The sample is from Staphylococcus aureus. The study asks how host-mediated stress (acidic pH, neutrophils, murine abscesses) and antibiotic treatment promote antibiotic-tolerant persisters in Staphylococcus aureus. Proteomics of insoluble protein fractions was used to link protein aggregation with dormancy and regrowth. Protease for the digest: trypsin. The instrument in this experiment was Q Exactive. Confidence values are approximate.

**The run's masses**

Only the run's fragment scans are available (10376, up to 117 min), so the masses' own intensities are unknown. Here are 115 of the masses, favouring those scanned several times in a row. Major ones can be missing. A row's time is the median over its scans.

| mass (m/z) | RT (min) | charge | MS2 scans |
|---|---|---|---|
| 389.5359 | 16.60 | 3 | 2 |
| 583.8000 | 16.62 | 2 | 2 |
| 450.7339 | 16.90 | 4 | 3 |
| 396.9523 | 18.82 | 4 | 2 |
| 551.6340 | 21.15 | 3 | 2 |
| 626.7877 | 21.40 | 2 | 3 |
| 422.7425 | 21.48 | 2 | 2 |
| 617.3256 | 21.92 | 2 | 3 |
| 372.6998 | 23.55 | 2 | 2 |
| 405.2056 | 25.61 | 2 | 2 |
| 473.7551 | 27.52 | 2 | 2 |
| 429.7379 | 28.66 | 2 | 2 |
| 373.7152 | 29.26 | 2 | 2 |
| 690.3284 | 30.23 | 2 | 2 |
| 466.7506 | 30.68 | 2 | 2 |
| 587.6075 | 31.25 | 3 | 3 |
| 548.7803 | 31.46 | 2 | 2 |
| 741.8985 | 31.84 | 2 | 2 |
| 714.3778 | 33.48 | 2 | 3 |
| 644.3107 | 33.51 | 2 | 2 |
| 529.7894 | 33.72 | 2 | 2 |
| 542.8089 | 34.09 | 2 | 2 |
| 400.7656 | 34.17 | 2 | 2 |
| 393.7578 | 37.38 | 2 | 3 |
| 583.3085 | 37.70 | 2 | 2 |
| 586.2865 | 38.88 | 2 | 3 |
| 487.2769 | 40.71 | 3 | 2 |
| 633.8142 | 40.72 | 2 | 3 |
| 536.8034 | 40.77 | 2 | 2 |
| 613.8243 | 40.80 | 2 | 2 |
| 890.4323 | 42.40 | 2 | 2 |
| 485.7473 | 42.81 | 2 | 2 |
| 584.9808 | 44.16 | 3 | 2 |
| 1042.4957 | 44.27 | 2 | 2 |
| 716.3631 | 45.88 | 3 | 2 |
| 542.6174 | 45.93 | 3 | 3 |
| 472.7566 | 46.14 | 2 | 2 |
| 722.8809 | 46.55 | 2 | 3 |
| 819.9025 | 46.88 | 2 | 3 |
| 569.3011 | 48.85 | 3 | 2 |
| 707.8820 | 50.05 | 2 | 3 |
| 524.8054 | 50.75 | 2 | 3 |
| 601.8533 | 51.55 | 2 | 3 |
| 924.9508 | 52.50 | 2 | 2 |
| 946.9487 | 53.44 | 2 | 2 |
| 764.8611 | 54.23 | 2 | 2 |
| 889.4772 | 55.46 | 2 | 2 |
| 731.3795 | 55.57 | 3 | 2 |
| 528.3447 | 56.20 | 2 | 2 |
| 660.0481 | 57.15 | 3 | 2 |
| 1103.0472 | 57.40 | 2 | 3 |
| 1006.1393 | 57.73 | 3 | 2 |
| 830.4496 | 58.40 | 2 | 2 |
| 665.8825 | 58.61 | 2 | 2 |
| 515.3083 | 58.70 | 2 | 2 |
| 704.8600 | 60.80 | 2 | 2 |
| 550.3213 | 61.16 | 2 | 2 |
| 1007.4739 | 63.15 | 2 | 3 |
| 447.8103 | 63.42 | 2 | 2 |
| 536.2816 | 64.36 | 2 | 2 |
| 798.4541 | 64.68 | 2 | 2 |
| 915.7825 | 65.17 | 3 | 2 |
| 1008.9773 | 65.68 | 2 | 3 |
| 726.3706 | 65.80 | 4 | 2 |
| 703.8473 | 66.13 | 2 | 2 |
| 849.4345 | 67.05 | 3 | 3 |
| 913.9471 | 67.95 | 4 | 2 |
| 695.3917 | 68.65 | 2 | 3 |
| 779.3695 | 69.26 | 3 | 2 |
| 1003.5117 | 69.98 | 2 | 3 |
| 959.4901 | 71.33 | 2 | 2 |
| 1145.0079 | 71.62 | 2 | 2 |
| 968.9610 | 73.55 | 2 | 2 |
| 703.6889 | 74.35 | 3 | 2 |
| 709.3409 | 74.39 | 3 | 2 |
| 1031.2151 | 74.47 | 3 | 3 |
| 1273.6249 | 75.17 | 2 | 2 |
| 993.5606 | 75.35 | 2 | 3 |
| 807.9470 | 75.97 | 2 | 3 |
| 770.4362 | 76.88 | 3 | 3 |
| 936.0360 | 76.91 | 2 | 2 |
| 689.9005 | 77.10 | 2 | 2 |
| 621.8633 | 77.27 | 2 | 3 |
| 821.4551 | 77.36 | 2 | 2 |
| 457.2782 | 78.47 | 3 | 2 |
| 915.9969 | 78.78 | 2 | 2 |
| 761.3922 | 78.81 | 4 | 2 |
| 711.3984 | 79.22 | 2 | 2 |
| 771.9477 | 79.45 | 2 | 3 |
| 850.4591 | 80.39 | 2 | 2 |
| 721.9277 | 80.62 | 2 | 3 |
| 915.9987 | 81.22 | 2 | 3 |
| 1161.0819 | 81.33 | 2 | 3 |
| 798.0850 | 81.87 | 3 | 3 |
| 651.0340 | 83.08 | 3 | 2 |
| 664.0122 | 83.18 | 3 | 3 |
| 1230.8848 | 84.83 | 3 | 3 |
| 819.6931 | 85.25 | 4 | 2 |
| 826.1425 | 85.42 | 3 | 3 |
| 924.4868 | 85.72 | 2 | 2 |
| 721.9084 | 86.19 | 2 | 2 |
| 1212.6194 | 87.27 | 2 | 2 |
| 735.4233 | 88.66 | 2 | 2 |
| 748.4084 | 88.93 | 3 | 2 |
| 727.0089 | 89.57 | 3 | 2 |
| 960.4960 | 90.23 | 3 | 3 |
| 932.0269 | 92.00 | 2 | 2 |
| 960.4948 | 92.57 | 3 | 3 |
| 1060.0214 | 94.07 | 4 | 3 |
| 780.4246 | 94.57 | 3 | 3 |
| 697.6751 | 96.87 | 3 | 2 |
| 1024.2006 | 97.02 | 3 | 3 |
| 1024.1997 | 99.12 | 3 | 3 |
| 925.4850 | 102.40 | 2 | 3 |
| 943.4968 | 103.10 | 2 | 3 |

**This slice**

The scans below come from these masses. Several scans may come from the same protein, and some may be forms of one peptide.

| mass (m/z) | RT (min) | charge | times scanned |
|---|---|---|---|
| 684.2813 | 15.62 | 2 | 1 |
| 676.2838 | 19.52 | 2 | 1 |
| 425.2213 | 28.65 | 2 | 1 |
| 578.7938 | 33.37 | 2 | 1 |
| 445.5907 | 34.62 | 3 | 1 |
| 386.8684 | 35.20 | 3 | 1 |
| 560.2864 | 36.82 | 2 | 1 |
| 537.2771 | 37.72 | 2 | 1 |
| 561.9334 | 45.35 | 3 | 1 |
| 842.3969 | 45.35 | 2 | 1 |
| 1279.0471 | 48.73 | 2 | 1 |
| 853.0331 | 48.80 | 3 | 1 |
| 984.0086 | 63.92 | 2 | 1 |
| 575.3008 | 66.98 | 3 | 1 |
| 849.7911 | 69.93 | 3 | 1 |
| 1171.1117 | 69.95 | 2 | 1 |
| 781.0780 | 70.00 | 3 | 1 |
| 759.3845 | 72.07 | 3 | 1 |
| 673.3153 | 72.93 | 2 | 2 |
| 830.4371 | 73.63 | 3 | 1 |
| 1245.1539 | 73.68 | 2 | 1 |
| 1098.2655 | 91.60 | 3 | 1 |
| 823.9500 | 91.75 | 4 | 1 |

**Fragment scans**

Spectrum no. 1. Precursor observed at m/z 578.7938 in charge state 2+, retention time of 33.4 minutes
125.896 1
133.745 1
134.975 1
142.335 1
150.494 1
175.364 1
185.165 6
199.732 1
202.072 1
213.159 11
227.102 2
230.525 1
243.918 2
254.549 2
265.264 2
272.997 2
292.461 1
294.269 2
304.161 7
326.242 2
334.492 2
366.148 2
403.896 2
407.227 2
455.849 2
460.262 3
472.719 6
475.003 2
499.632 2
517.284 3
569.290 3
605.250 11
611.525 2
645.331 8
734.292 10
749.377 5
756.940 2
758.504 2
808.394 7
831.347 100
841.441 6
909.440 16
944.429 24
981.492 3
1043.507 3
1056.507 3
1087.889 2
Rank 1: IVLPEGEDER (confident)
Fragment matches: 185.165 = a2 | 213.159 = b2 | 227.102 = int(PE) | 304.161 = y2 | 326.242 = b3 | 472.719 = y8^2+ | 605.250 = y5 | 734.292 = y6 | 831.347 = y7 | 944.429 = y8 | 1043.507 = y9

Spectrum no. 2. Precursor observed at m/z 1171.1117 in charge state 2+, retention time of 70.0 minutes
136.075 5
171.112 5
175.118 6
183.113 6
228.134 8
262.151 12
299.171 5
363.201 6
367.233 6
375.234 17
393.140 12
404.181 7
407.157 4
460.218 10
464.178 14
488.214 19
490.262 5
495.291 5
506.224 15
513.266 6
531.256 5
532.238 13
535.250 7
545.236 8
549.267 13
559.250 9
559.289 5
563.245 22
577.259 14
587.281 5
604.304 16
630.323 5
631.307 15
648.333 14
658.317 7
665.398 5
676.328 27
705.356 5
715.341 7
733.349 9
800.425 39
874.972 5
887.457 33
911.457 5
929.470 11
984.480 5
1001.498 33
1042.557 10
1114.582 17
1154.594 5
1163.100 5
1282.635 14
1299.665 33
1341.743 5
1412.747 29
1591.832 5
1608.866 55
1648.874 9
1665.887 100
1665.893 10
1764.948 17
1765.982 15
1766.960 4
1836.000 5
Rank 1: LGGYDAVGPVLQGLNSPVNDLSR (confident)
Fragment matches: 136.075 = immonium Y | 171.112 = b2 | 175.118 = y1 | 228.134 = b3 | 262.151 = y2 | 299.171 = int(LQG) | 367.233 = int(GPVL) | 375.234 = y3 | 393.140 = int(GGYD) | 407.157 = int(GYDA) | 488.214 = b5-18 | 490.262 = y4 | 495.291 = int(PVLQG) | 506.224 = b5 | 549.267 = a6 | 559.250 = b6-18 | 577.259 = b6 | 587.281 = y5-17 | 604.304 = y5 | 648.333 = a7 | 658.317 = b7-18 | 676.328 = b7 | 705.356 = a8 | 715.341 = b8-18 | 733.349 = b8 | 800.425 = y7 | 887.457 = y8 | 911.457 = b10-18 | 929.470 = b10 | 984.480 = y9-17 | 1001.498 = y9 | 1042.557 = b11 | 1114.582 = y10 | 1282.635 = y12-17 | 1299.665 = y12 | 1412.747 = y13 | 1591.832 = y15-17 | 1608.866 = y15 | 1648.874 = y16-17 | 1665.893 = y16 | 1764.948 = y17 | 1836.000 = y18

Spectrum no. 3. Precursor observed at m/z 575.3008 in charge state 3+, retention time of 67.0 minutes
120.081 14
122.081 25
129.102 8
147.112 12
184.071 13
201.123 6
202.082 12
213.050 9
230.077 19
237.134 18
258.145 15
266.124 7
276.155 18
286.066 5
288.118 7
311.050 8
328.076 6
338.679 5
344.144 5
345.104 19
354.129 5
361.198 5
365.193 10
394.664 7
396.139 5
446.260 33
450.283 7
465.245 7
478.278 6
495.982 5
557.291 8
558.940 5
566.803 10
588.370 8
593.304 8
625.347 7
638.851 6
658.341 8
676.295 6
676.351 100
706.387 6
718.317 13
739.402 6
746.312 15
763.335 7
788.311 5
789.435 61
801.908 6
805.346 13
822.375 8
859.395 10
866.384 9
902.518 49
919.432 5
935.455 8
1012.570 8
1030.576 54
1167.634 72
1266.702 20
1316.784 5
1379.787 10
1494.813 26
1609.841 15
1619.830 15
Rank 1: NDDIVHQILTEGLEK (confident)
Fragment matches: 129.102 = y1-18 | 147.112 = y1 | 202.082 = a2 | 213.050 = b2-17 | 230.077 = b2 | 237.134 = int(VH) | 258.145 = y2-18 | 266.124 = int(HQ) | 276.155 = y2 | 288.118 = int(TEG) | 328.076 = b3-17 | 338.679 = y6^2+ | 344.144 = int(DDI) | 345.104 = b3 | 365.193 = int(VHQ) | 446.260 = y4 | 465.245 = int(DIVH) | 478.278 = int(IVHQ) | 557.291 = y5-18 | 625.347 = y11-17^2+ | 658.341 = y6-18 | 676.351 = y6 | 739.402 = y13-17^2+ | 789.435 = y7 | 805.346 = b7-17 | 822.375 = b7 | 902.518 = y8 | 935.455 = b8 | 1012.570 = y9-18 | 1030.576 = y9 | 1167.634 = y10 | 1266.702 = y11 | 1379.787 = y12 | 1494.813 = y13 | 1609.841 = y14

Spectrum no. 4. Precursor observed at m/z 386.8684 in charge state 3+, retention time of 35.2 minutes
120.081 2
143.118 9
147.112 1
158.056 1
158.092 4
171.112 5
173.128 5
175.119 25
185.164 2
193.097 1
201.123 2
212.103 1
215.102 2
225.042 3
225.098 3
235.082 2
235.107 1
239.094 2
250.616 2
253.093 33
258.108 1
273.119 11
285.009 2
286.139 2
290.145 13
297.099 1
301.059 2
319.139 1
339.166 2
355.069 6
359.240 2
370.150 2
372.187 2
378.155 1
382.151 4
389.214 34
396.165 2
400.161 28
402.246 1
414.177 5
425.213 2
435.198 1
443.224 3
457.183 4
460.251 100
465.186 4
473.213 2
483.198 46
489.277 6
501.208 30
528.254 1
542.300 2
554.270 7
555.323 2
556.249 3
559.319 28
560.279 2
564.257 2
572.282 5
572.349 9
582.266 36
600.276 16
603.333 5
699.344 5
Rank 1: DHFTVVAVDR (confident)
Fragment matches: 120.081 = immonium F | 143.118 = int(VA-28) | 158.092 = y1-17 | 171.112 = int(VA) | 173.128 = int(TV-28) | 175.119 = y1 | 201.123 = int(TV) | 215.102 = int(VD) | 225.098 = a2 | 235.082 = b2-18 | 253.093 = b2 | 273.119 = y2-17 | 286.139 = int(AVD) | 290.145 = y2 | 372.187 = y3-17 | 382.151 = b3-18 | 389.214 = y3 | 400.161 = b3 | 443.224 = y4-17 | 460.251 = y4 | 473.213 = a4 | 483.198 = b4-18 | 501.208 = b4 | 559.319 = y5 | 572.282 = a5 | 582.266 = b5-18 | 600.276 = b5 | 699.344 = b6

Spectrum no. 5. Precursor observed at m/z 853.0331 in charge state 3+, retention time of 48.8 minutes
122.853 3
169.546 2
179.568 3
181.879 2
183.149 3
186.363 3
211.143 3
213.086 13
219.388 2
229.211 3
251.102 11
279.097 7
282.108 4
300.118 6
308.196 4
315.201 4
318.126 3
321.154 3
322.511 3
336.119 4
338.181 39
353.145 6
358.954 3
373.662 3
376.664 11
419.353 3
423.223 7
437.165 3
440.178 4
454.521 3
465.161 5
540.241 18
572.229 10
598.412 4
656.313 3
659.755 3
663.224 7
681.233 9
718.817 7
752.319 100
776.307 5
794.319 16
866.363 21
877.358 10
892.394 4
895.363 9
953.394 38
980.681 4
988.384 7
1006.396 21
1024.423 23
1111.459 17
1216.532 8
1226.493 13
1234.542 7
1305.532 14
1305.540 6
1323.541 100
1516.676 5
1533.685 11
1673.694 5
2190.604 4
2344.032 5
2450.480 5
Rank 1: DYGESELTEPLPDSASNPDSDYR (confident)
Fragment matches: 183.149 = int(PL-28) | 211.143 = int(PL) | 213.086 = int(PD) | 251.102 = a2 | 279.097 = b2 | 282.108 = int(PDS-18) | 300.118 = int(PDS) | 308.196 = int(PLP) | 321.154 = y2-17 | 336.119 = b3 | 338.181 = y2 | 376.664 = y6^2+ | 423.223 = int(PLPD) | 437.165 = a4 | 465.161 = b4 | 540.241 = y4 | 572.229 = int(PDSASN) | 663.224 = b6-18 | 681.233 = b6 | 718.817 = y13^2+ | 752.319 = y6 | 776.307 = b7-18 | 794.319 = b7 | 866.363 = y7 | 877.358 = b8-18 | 895.363 = b8 | 953.394 = y8 | 1006.396 = b9-18 | 1111.459 = y10 | 1216.532 = b11-18 | 1226.493 = y11 | 1234.542 = b11 | 1305.532 = y12-18 | 1323.541 = y12

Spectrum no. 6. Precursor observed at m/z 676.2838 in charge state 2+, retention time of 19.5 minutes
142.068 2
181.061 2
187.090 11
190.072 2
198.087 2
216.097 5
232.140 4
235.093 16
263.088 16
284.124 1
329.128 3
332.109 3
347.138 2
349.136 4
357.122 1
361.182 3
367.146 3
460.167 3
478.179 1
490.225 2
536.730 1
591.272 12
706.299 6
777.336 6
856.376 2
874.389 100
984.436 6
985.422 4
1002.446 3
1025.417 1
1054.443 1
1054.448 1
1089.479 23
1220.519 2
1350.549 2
Rank 1: MMSQPADTEEGR (confident)
Fragment matches: 198.087 = int(SQ-18) | 216.097 = int(SQ) | 232.140 = y2 | 235.093 = a2 | 263.088 = b2 | 284.124 = int(PAD) | 329.128 = int(MSQ-18) | 332.109 = b3-18 | 347.138 = int(MSQ) | 361.182 = y3 | 460.167 = b4-18 | 478.179 = b4 | 490.225 = y4 | 536.730 = y10-17^2+ | 591.272 = y5 | 706.299 = y6 | 777.336 = y7 | 856.376 = y8-18 | 874.389 = y8 | 984.436 = y9-18 | 985.422 = y9-17 | 1002.446 = y9 | 1089.479 = y10 | 1220.519 = y11

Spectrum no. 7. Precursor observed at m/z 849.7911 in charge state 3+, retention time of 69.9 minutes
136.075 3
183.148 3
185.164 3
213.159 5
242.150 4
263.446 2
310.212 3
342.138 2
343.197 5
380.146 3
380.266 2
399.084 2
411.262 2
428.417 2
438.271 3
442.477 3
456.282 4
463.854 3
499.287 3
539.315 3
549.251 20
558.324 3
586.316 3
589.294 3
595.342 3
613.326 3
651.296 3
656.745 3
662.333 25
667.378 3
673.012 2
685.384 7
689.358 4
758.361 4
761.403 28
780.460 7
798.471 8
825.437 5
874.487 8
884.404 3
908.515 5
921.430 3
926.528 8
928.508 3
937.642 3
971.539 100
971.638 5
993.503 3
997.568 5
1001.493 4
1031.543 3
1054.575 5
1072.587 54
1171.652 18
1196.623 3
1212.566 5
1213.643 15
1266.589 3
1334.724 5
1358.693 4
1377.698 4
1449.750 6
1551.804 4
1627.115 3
Rank 1: VLTAATQLQATDYVTPIVLGDETK (confident)
Fragment matches: 136.075 = immonium Y | 185.164 = a2 | 213.159 = b2 | 242.150 = int(QL) | 310.212 = int(PIV) | 343.197 = int(TQL) | 380.146 = int(TDY) | 411.262 = int(VTPI) | 438.271 = b5-18 | 456.282 = b5 | 539.315 = b6-18 | 549.251 = y5 | 595.342 = int(PIVLGD) | 662.333 = y6 | 667.378 = b7-18 | 685.384 = b7 | 761.403 = y7 | 780.460 = b8-18 | 798.471 = b8 | 874.487 = y8 | 908.515 = b9-18 | 926.528 = b9 | 971.539 = y9 | 997.568 = b10 | 1054.575 = y10-18 | 1072.587 = y10 | 1171.652 = y11 | 1196.623 = b12-17 | 1213.643 = b12 | 1334.724 = y12 | 1358.693 = b13-18 | 1449.750 = y13

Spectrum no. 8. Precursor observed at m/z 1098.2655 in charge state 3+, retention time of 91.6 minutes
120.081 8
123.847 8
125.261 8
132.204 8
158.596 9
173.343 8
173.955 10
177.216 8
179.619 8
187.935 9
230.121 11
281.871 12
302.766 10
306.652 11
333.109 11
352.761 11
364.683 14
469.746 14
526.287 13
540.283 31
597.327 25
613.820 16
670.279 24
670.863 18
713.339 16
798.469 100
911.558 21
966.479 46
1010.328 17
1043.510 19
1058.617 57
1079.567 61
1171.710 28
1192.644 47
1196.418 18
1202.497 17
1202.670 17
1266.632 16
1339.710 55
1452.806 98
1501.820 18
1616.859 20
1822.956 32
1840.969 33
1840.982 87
Rank 1: YHQVGQGPVLIFIPGANGTGDIFLPLAEQLK (probable)
Fragment matches: 120.081 = immonium F | 540.283 = b10^2+ | 713.339 = b6 | 798.469 = y7 | 911.558 = y8 | 966.479 = b9 | 1058.617 = y9 | 1079.567 = b10 | 1171.710 = y10 | 1192.644 = b11 | 1339.710 = b12 | 1452.806 = b13 | 1501.820 = y14 | 1822.956 = y18-18 | 1840.982 = y18

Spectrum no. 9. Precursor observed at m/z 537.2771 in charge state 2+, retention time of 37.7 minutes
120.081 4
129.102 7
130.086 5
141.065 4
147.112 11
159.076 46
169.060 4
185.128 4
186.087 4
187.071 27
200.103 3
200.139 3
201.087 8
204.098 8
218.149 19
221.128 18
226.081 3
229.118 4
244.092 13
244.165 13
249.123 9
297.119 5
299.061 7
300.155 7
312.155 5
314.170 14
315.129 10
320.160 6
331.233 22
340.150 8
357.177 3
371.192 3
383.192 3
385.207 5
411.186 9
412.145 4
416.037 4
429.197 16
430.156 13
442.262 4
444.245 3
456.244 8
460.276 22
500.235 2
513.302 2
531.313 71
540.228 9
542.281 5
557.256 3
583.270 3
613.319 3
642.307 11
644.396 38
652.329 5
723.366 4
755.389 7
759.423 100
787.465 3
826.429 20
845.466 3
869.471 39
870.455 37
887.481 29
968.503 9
Rank 1: DAQDIAELAK (confident)
Fragment matches: 129.102 = y1-18 | 130.086 = y1-17 | 147.112 = y1 | 159.076 = a2 | 169.060 = b2-18 | 185.128 = int(IA) | 187.071 = b2 | 200.103 = int(AQ) | 200.139 = y2-18 | 201.087 = int(AE) | 218.149 = y2 | 229.118 = int(DI) | 244.092 = int(QD) | 297.119 = b3-18 | 300.155 = int(DIA) | 314.170 = int(IAE) | 315.129 = b3 | 331.233 = y3 | 357.177 = int(QDI) | 385.207 = int(AELA) | 412.145 = b4-18 | 429.197 = int(DIAE) | 430.156 = b4 | 442.262 = y4-18 | 444.245 = y8^2+ | 460.276 = y4 | 513.302 = y5-18 | 531.313 = y5 | 644.396 = y6 | 759.423 = y7 | 869.471 = y8-18 | 870.455 = y8-17 | 887.481 = y8

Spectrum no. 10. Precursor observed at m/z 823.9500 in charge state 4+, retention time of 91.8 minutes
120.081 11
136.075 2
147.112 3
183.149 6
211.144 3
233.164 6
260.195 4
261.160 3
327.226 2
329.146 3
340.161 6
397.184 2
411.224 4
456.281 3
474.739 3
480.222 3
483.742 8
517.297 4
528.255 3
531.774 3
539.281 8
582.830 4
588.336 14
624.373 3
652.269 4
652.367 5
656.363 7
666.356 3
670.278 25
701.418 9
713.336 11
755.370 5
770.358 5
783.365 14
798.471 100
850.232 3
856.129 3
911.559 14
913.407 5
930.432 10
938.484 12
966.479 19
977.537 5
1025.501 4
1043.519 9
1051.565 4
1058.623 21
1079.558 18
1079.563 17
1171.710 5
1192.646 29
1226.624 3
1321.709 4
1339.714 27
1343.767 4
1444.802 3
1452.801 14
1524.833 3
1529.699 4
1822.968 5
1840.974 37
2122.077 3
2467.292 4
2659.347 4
Same neutral mass as scan 8, at another charge and at about the same time. Recurring here: that scan's b11, b12, b13, y7, y8, y9, y10 and y18.
Rank 1: YHQVGQGPVLIFIPGANGTGDIFLPLAEQLK (confident)
Fragment matches: 120.081 = immonium F | 136.075 = immonium Y | 147.112 = y1 | 183.149 = int(IP-28) | 211.144 = int(IP) | 233.164 = int(IF-28) | 260.195 = y2 | 261.160 = int(IF) | 329.146 = int(AEQ) | 340.161 = int(GQGP) | 397.184 = int(PGANG) | 411.224 = int(PLAE) | 456.281 = y8^2+ | 474.739 = b9-18^2+ | 483.742 = b9^2+ | 517.297 = y4 | 528.255 = b4 | 531.774 = b10-17^2+ | 539.281 = int(PLAEQ) | 588.336 = y5 | 652.367 = int(PLAEQL) | 701.418 = y6 | 713.336 = b6 | 770.358 = b7 | 798.471 = y7 | 911.559 = y8 | 938.484 = a9 | 966.479 = b9 | 977.537 = y19^2+ | 1051.565 = a10 | 1058.623 = y9 | 1079.563 = b10 | 1171.710 = y10 | 1192.646 = b11 | 1321.709 = b12-18 | 1339.714 = b12 | 1343.767 = y12 | 1444.802 = y13 | 1452.801 = b13 | 1822.968 = y18-18 | 1840.974 = y18 | 2122.077 = b21

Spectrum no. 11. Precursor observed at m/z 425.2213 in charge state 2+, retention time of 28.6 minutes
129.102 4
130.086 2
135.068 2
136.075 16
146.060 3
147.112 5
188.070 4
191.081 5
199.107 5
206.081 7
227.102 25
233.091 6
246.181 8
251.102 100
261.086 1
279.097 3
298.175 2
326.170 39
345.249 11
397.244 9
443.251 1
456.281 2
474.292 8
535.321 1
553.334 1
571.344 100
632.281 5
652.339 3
Rank 1: DYPEVVK (confident)
Fragment matches: 129.102 = y1-18 | 130.086 = y1-17 | 136.075 = immonium Y | 147.112 = y1 | 199.107 = int(PE-28) | 227.102 = int(PE) | 246.181 = y2 | 251.102 = a2 | 261.086 = b2-18 | 279.097 = b2 | 326.170 = int(PEV) | 345.249 = y3 | 456.281 = y4-18 | 474.292 = y4 | 553.334 = y5-18 | 571.344 = y5

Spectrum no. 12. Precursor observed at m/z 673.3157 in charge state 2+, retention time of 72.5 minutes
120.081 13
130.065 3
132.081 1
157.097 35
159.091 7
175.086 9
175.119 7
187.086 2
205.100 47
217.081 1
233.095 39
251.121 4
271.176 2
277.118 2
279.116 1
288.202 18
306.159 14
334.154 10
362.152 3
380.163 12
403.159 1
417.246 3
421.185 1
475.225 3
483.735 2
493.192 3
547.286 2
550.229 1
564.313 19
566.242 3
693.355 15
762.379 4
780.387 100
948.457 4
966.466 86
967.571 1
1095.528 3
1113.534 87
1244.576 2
Rank 1: TMFWSEFEIR (confident)
Fragment matches: 120.081 = immonium F | 159.091 = immonium W | 175.119 = y1 | 205.100 = a2 | 217.081 = int(SE) | 233.095 = b2 | 251.121 = int(MF-28) | 271.176 = y2-17 | 277.118 = int(EF) | 279.116 = int(MF) | 288.202 = y2 | 306.159 = int(FW-28) | 334.154 = int(FW) | 362.152 = b3-18 | 380.163 = b3 | 403.159 = int(WSE) | 417.246 = y3 | 421.185 = int(FWS) | 475.225 = y7-17^2+ | 483.735 = y7^2+ | 493.192 = int(SEFE) | 547.286 = y4-17 | 550.229 = int(FWSE) | 564.313 = y4 | 566.242 = b4 | 693.355 = y5 | 762.379 = y6-18 | 780.387 = y6 | 948.457 = y7-18 | 966.466 = y7 | 1095.528 = y8-18 | 1113.534 = y8 | 1244.576 = y9

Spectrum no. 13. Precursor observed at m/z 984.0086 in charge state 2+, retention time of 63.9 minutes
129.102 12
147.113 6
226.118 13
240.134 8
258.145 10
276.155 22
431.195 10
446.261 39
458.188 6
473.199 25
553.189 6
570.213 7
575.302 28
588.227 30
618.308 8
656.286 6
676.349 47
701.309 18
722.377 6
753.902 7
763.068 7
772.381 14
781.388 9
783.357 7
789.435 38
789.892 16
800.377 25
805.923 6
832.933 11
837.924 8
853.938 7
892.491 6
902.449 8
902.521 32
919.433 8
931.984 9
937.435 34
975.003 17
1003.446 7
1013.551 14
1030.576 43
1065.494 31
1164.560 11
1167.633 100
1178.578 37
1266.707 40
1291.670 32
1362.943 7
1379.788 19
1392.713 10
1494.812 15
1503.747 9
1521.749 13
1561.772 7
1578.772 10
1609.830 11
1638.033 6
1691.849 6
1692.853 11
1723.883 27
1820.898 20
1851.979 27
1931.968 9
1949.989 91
Relative to scan 3, this peptide measures about 243.12 Da heavier. Recurring here: that scan's y7, y8, y9, y10, y11, y12, y13 and y14. Moved by the same mass: that scan's b2 to 473.199 (b4 here), b3 to 588.227 (b5 here), b7 to 1065.494 (b9 here), b8 to 1178.578 (b10 here).
Rank 1: DKNDDIVHQILTEGLEK (confident)
Fragment matches: 129.102 = y1-18 | 147.113 = y1 | 226.118 = b2-18 | 258.145 = y2-18 | 276.155 = y2 | 446.261 = y4 | 458.188 = int(NDDI) | 473.199 = b4 | 570.213 = b5-18 | 575.302 = y5 | 588.227 = b5 | 676.349 = y6 | 701.309 = b6 | 772.381 = a7 | 783.357 = b7-17 | 789.435 = y7 | 789.892 = b14^2+ | 800.377 = b7 | 837.924 = b15-17^2+ | 853.938 = y15-17^2+ | 902.521 = y8 | 919.433 = b8-18 | 937.435 = b8 | 975.003 = prec-18^2+ | 1013.551 = y9-17 | 1030.576 = y9 | 1065.494 = b9 | 1167.633 = y10 | 1178.578 = b10 | 1266.707 = y11 | 1291.670 = b11 | 1379.788 = y12 | 1392.713 = b12 | 1494.812 = y13 | 1503.747 = b13-18 | 1521.749 = b13 | 1578.772 = b14 | 1609.830 = y14 | 1691.849 = b15 | 1692.853 = b15 isotope | 1723.883 = y15 | 1820.898 = b16 | 1851.979 = y16

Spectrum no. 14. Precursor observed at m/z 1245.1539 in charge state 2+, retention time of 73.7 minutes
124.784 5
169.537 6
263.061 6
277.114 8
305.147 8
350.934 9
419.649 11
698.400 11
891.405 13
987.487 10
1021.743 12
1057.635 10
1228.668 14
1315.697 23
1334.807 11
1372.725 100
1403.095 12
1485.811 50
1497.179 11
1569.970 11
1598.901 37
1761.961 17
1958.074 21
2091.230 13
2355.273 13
Rank 1: SLSDEPVYILGSSSGSIVAMHVLK (probable)
Fragment matches: 698.400 = y6 | 891.405 = b8 | 1228.668 = y12 | 1315.697 = y13 | 1372.725 = y14 | 1485.811 = y15 | 1598.901 = y16 | 1761.961 = y17 | 1958.074 = y19

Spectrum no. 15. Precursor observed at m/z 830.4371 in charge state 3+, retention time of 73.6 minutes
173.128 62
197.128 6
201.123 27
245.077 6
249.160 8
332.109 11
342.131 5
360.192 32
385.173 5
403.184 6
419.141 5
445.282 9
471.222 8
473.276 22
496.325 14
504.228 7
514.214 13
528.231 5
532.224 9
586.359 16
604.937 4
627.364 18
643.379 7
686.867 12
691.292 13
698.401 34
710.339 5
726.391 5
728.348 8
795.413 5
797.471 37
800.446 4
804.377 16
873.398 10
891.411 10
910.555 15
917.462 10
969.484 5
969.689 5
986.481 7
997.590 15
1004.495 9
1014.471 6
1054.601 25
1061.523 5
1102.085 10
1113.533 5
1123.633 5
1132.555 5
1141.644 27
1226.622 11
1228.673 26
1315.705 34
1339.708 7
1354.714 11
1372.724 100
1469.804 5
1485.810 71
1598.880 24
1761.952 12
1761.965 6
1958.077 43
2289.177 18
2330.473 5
Same neutral mass as scan 14, at another charge and at about the same time. Recurring here: scan 14's y6, y12, y13, y14, y15, y16, y17 and y19.
Rank 1: SLSDEPVYILGSSSGSIVAMHVLK (confident)
Fragment matches: 173.128 = a2 | 197.128 = int(PV) | 201.123 = b2 | 245.077 = int(DE) | 332.109 = int(SDE) | 342.131 = int(DEP) | 360.192 = int(PVY) | 385.173 = b4-18 | 403.184 = b4 | 473.276 = int(PVYI) | 496.325 = y4 | 504.228 = a5 | 514.214 = b5-18 | 532.224 = b5 | 586.359 = int(PVYIL) | 627.364 = y5 | 643.379 = int(PVYILG) | 686.867 = y14^2+ | 698.401 = y6 | 710.339 = b7-18 | 728.348 = b7 | 797.471 = y7 | 873.398 = b8-18 | 891.411 = b8 | 910.555 = y8 | 986.481 = b9-18 | 997.590 = y9 | 1004.495 = b9 | 1054.601 = y10 | 1123.633 = y11-18 | 1141.644 = y11 | 1228.673 = y12 | 1315.705 = y13 | 1354.714 = y14-18 | 1372.724 = y14 | 1485.810 = y15 | 1598.880 = y16 | 1761.952 = y17 | 1958.077 = y19 | 2289.177 = y22

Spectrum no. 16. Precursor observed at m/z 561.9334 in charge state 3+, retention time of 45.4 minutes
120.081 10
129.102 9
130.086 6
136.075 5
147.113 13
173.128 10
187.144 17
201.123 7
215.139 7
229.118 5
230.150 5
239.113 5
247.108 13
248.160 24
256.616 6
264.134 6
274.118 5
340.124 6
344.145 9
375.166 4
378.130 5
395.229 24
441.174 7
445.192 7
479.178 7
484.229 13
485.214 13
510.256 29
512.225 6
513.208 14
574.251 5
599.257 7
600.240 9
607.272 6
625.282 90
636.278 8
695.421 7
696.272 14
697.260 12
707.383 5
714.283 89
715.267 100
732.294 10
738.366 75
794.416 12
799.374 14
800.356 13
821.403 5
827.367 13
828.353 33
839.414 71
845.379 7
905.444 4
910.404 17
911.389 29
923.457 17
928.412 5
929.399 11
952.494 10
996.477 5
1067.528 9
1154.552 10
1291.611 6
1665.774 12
Rank 1: QYTHSDITLDDFTK (confident)
Fragment matches: 120.081 = immonium F | 129.102 = y1-18 | 130.086 = y1-17 | 136.075 = immonium Y | 147.113 = y1 | 187.144 = int(IT-28) | 201.123 = int(DI-28) | 215.139 = int(IT) | 229.118 = int(DI) | 230.150 = y2-18 | 239.113 = int(TH) | 248.160 = y2 | 256.616 = b4-18^2+ | 264.134 = a2 | 274.118 = b2-18 | 340.124 = int(HSD) | 344.145 = int(LDD) | 375.166 = b3-18 | 378.130 = int(DDF) | 395.229 = y3 | 441.174 = int(THSD) | 445.192 = int(TLDD) | 479.178 = int(DDFT) | 510.256 = y4 | 512.225 = b4-18 | 513.208 = b4-17 | 599.257 = b5-18 | 600.240 = b5-17 | 607.272 = y5-18 | 625.282 = y5 | 636.278 = b11-18^2+ | 714.283 = b6-18 | 715.267 = b6-17 | 732.294 = b6 | 738.366 = y6 | 821.403 = y7-18 | 827.367 = b7-18 | 828.353 = b7-17 | 839.414 = y7 | 845.379 = b7 | 928.412 = b8-18 | 929.399 = b8-17 | 952.494 = y8 | 1067.528 = y9 | 1154.552 = y10 | 1291.611 = y11

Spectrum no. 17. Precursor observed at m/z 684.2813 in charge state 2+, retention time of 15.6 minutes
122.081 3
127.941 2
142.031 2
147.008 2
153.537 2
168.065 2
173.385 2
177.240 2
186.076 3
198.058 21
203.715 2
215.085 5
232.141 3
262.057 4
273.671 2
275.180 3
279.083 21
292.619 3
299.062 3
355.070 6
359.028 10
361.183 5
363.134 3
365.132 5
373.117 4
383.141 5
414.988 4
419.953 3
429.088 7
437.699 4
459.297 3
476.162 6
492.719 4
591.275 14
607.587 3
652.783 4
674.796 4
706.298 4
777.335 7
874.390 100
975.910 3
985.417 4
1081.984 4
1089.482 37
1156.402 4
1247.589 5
Relative to scan 6, this peptide measures about 15.99 Da heavier. The peaks in common include that scan's y2, y3, y5, y6, y7, y8 and y10. Moved by the same mass: that scan's b2 to 279.083.
Rank 1: MM(+15.99)SQPADTEEGR (likely); else M(+15.99)MSQPADTEEGR (unlikely)
The doubt is over which residue is modified.
Fragment matches (first sequence): 215.085 = b2-64 | 232.141 = y2 | 279.083 = b2 | 361.183 = y3 | 363.134 = int(M(+15.99)SQ) | 437.699 = y8^2+ | 476.162 = b4-18 | 492.719 = y9-18^2+ | 591.275 = y5 | 706.298 = y6 | 777.335 = y7 | 874.390 = y8 | 985.417 = y9-17 | 1089.482 = y10

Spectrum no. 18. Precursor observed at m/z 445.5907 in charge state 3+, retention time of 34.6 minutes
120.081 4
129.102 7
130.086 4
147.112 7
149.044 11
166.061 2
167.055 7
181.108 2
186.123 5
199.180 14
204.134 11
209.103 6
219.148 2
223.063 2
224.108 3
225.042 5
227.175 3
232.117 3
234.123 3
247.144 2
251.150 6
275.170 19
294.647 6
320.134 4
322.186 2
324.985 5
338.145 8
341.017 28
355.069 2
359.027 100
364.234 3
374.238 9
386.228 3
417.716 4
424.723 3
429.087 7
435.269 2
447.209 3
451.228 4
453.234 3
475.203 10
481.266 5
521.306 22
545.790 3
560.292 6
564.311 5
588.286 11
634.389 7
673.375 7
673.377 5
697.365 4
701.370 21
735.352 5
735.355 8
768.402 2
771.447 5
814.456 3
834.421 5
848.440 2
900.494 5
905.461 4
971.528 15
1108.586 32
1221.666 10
Rank 1: ILHAEHIFVAGK (confident)
Fragment matches: 120.081 = immonium F | 129.102 = y1-18 | 130.086 = y1-17 | 147.112 = y1 | 181.108 = int(HA-28) | 186.123 = y2-18 | 199.180 = a2 | 204.134 = y2 | 209.103 = int(HA) | 219.148 = int(FV-28) | 227.175 = b2 | 247.144 = int(FV) | 251.150 = int(LH) | 275.170 = y3 | 320.134 = int(HAE-18) | 322.186 = int(LHA) | 338.145 = int(HAE) | 364.234 = b3 | 374.238 = y4 | 386.228 = y7^2+ | 435.269 = b4 | 451.228 = int(LHAE) | 475.203 = int(HAEH) | 481.266 = b8^2+ | 521.306 = y5 | 545.790 = y10-18^2+ | 564.311 = b5 | 634.389 = y6 | 673.375 = a6 | 701.370 = b6 | 771.447 = y7 | 814.456 = b7 | 900.494 = y8 | 971.528 = y9 | 1108.586 = y10 | 1221.666 = y11

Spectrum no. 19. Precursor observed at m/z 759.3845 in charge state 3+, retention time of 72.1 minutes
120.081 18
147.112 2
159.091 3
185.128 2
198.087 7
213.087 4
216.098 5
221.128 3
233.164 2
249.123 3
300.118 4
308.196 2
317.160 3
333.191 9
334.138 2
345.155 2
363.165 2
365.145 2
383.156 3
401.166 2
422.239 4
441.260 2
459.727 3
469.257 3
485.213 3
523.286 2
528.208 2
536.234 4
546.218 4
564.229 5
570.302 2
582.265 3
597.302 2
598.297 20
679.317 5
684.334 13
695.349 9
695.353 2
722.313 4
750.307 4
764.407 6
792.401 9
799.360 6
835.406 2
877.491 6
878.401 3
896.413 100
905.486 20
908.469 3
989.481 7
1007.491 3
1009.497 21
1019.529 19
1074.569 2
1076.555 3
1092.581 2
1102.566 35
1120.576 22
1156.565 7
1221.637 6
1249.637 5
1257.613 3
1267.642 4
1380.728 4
Rank 1: IAFHEPPINTFLPDSTYWK (confident)
Fragment matches: 120.081 = immonium F | 147.112 = y1 | 159.091 = immonium W | 185.128 = b2 | 198.087 = int(NT-18) | 213.087 = int(PD) | 216.098 = int(NT) | 221.128 = int(TF-28) | 249.123 = int(TF) | 300.118 = int(PDS) | 308.196 = int(PPI) | 333.191 = y2 | 345.155 = int(NTF-18) | 363.165 = int(NTF) | 401.166 = int(PDST) | 422.239 = int(PPIN) | 441.260 = a4 | 469.257 = b4 | 485.213 = int(AFHE) | 523.286 = int(PPINT) | 564.229 = int(PDSTY) | 570.302 = a5 | 597.302 = y4 | 598.297 = b5 | 684.334 = y5 | 695.353 = b6 | 750.307 = int(PDSTYW) | 764.407 = a7 | 792.401 = b7 | 799.360 = y6 | 877.491 = a8 | 878.401 = y7-18 | 896.413 = y7 | 905.486 = b8 | 1009.497 = y8 | 1019.529 = b9 | 1092.581 = a10 | 1102.566 = b10-18 | 1120.576 = b10 | 1156.565 = y9 | 1249.637 = b11-18 | 1257.613 = y10 | 1267.642 = b11 | 1380.728 = b12

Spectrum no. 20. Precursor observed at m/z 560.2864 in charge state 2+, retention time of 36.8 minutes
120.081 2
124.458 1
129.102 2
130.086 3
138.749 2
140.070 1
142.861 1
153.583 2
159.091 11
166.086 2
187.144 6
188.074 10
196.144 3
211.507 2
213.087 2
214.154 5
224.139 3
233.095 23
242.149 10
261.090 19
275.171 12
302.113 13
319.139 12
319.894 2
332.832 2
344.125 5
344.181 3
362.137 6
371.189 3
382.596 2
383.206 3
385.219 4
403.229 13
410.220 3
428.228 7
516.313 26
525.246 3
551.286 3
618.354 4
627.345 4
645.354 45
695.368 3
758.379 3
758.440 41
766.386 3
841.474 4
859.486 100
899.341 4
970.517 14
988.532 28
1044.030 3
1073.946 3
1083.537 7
Rank 1: METLELQGAK (probable)
Fragment matches: 129.102 = y1-18 | 130.086 = y1-17 | 214.154 = int(LQ-28) | 233.095 = a2 | 242.149 = int(LQ) | 261.090 = b2 | 275.171 = y3 | 344.125 = b3-18 | 344.181 = int(ETL) | 362.137 = b3 | 371.189 = int(ELQ) | 385.219 = y4-18 | 403.229 = y4 | 516.313 = y5 | 551.286 = prec-18^2+ | 627.345 = y6-18 | 645.354 = y6 | 758.440 = y7 | 841.474 = y8-18 | 859.486 = y8 | 970.517 = y9-18 | 988.532 = y9

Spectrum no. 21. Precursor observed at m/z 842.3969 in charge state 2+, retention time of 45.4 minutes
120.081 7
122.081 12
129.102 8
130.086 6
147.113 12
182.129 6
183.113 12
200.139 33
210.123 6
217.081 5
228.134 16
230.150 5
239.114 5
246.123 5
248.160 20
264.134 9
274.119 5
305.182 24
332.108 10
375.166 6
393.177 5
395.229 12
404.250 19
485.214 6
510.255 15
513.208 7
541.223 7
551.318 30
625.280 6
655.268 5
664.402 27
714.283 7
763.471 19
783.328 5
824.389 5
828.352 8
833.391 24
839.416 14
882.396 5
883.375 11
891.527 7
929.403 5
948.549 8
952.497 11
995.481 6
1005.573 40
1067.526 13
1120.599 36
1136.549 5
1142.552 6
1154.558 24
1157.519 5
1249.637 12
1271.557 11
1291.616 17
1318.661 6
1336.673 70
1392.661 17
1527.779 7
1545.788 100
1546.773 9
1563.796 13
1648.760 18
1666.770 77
The same neutral mass as scan 16, in a different charge state and at about the same time. Shared peaks include that scan's y3, y4, y5, y7, y8, y9, y10 and y11.
Rank 1: QYTHSDITLDDFTK (confident)
Fragment matches: 120.081 = immonium F | 129.102 = y1-18 | 130.086 = y1-17 | 147.113 = y1 | 230.150 = y2-18 | 248.160 = y2 | 264.134 = a2 | 274.119 = b2-18 | 375.166 = b3-18 | 393.177 = b3 | 395.229 = y3 | 510.255 = y4 | 513.208 = b4-17 | 625.280 = y5 | 714.283 = b6-18 | 828.352 = b7-17 | 833.391 = prec-18^2+ | 839.416 = y7 | 929.403 = b8-17 | 952.497 = y8 | 1067.526 = y9 | 1136.549 = y10-18 | 1154.558 = y10 | 1157.519 = b10-17 | 1271.557 = b11-18 | 1291.616 = y11 | 1392.661 = y12

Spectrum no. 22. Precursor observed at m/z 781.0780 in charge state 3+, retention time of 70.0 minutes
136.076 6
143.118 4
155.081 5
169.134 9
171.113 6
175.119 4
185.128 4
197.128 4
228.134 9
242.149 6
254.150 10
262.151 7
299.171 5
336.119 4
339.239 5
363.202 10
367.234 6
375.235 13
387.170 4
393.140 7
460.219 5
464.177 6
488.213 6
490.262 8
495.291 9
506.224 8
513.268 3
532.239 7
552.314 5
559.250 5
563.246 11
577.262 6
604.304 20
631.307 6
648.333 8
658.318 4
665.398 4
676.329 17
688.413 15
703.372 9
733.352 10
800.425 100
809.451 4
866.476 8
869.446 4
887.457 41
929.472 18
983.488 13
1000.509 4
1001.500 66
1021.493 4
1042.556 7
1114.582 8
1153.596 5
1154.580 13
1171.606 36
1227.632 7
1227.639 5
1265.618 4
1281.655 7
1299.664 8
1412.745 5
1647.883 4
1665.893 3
Same neutral mass as scan 2, in a different charge state and at about the same time. Shared peaks include that scan's y5, y7, y8, y9, y10, y12, y13 and y16.
Rank 1: LGGYDAVGPVLQGLNSPVNDLSR (confident)
Fragment matches: 136.076 = immonium Y | 143.118 = a2 | 155.081 = int(GP) | 169.134 = int(PV-28) | 171.113 = b2 | 175.119 = y1 | 197.128 = int(PV) | 228.134 = b3 | 242.149 = int(LQ) | 254.150 = int(VGP) | 262.151 = y2 | 299.171 = int(LQG) | 336.119 = int(GYD) | 367.234 = int(GPVL) | 375.235 = y3 | 393.140 = int(GGYD) | 488.213 = b5-18 | 490.262 = y4 | 495.291 = int(PVLQG) | 506.224 = b5 | 559.250 = b6-18 | 577.262 = b6 | 604.304 = y5 | 648.333 = a7 | 658.318 = b7-18 | 676.329 = b7 | 703.372 = y6 | 733.352 = b8 | 800.425 = y7 | 869.446 = y8-18 | 887.457 = y8 | 929.472 = b10 | 983.488 = y9-18 | 1001.500 = y9 | 1042.556 = b11 | 1114.582 = y10 | 1153.596 = b12-17 | 1154.580 = y11-17 | 1171.606 = y11 | 1227.639 = b13 | 1281.655 = y12-18 | 1299.664 = y12 | 1412.745 = y13 | 1647.883 = y16-18 | 1665.893 = y16

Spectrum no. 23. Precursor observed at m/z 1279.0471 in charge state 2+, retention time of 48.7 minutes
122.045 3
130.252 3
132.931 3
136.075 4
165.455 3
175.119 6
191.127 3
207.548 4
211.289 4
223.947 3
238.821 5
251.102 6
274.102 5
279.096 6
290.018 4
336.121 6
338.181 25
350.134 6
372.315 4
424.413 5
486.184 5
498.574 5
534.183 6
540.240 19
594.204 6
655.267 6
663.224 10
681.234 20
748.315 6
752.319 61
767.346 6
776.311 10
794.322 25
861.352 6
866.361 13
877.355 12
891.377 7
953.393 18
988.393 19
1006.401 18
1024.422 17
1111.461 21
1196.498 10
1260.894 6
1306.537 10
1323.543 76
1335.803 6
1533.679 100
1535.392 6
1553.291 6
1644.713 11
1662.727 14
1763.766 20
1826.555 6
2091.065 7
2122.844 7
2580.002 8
The same neutral mass as scan 5, in a different charge state and at about the same time. Shared peaks include that scan's b7, y2, y4, y6, y7, y8, y10 and y12.
Rank 1: DYGESELTEPLPDSASNPDSDYR (confident)
Fragment matches: 136.075 = immonium Y | 175.119 = y1 | 251.102 = a2 | 274.102 = int(GES) | 279.096 = b2 | 336.121 = b3 | 338.181 = y2 | 350.134 = int(YGE) | 534.183 = b5-18 | 540.240 = y4 | 655.267 = y5 | 663.224 = b6-18 | 681.234 = b6 | 752.319 = y6 | 767.346 = y14^2+ | 776.311 = b7-18 | 794.322 = b7 | 866.361 = y7 | 877.355 = b8-18 | 953.393 = y8 | 1006.401 = b9-18 | 1111.461 = y10 | 1323.543 = y12 | 1644.713 = y15-18 | 1662.727 = y15 | 1763.766 = y16

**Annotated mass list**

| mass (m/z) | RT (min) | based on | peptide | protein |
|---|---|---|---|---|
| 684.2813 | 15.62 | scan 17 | MM(+15.99)SQPADTEEGR (site uncertain) | SAV2581 |
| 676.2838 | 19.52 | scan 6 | MMSQPADTEEGR | SAV2581 |
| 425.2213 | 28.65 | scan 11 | DYPEVVK | SAV2581 |
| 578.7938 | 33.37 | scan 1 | IVLPEGEDER | pta |
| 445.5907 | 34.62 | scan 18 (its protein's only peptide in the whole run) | ILHAEHIFVAGK | 6-phospho 3-hexuloisomerase (A0AA40MHR2) (rests on one peptide) |
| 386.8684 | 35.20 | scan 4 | DHFTVVAVDR | SAV2581 |
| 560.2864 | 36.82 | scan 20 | METLELQGAK | SAV2581 |
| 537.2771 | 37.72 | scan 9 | DAQDIAELAK | SAV2581 |
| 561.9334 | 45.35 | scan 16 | QYTHSDITLDDFTK | SAV2581 |
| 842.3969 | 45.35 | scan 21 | QYTHSDITLDDFTK | SAV2581 |
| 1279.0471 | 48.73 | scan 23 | DYGESELTEPLPDSASNPDSDYR | SAV2581 |
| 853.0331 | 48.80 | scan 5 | DYGESELTEPLPDSASNPDSDYR | SAV2581 |
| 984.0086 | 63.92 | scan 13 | DKNDDIVHQILTEGLEK | SAV2581 |
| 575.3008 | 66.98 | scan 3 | NDDIVHQILTEGLEK | SAV2581 |
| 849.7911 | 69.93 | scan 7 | VLTAATQLQATDYVTPIVLGDETK | pta |
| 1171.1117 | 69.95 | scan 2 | LGGYDAVGPVLQGLNSPVNDLSR | pta |
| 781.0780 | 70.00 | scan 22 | LGGYDAVGPVLQGLNSPVNDLSR | pta |
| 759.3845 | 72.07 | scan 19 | IAFHEPPINTFLPDSTYWK | SAV2581 |
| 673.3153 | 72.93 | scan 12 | TMFWSEFEIR | SAV2581 |
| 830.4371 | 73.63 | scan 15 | SLSDEPVYILGSSSGSIVAMHVLK | SAV2581 |
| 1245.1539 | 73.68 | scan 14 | SLSDEPVYILGSSSGSIVAMHVLK | SAV2581 |
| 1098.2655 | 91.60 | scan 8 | YHQVGQGPVLIFIPGANGTGDIFLPLAEQLK | SAV2581 (or a close relative) |
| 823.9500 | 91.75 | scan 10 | YHQVGQGPVLIFIPGANGTGDIFLPLAEQLK | SAV2581 (or a close relative) |

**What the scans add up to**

- Scans 1, 2, 7 and 22: 3 peptides of Phosphate acetyltransferase (pta, P65862). These scans cover residues 19-52 and 286-308 of its 328 residues.
- Scans 3, 4, 5, 6, 8, 9, 10, 11, 12, 13, 14, 15, 16, 17, 19, 20, 21 and 23: 13 peptides of Uncharacterized hydrolase SAV2581 (SAV2581, Q99R57). These scans cover residues 1-10, 13-53, 55-77, 81-121, 123-158, 176-187 and 194-217 of its 276 residues. 1 of the peptides could also come from a close relative.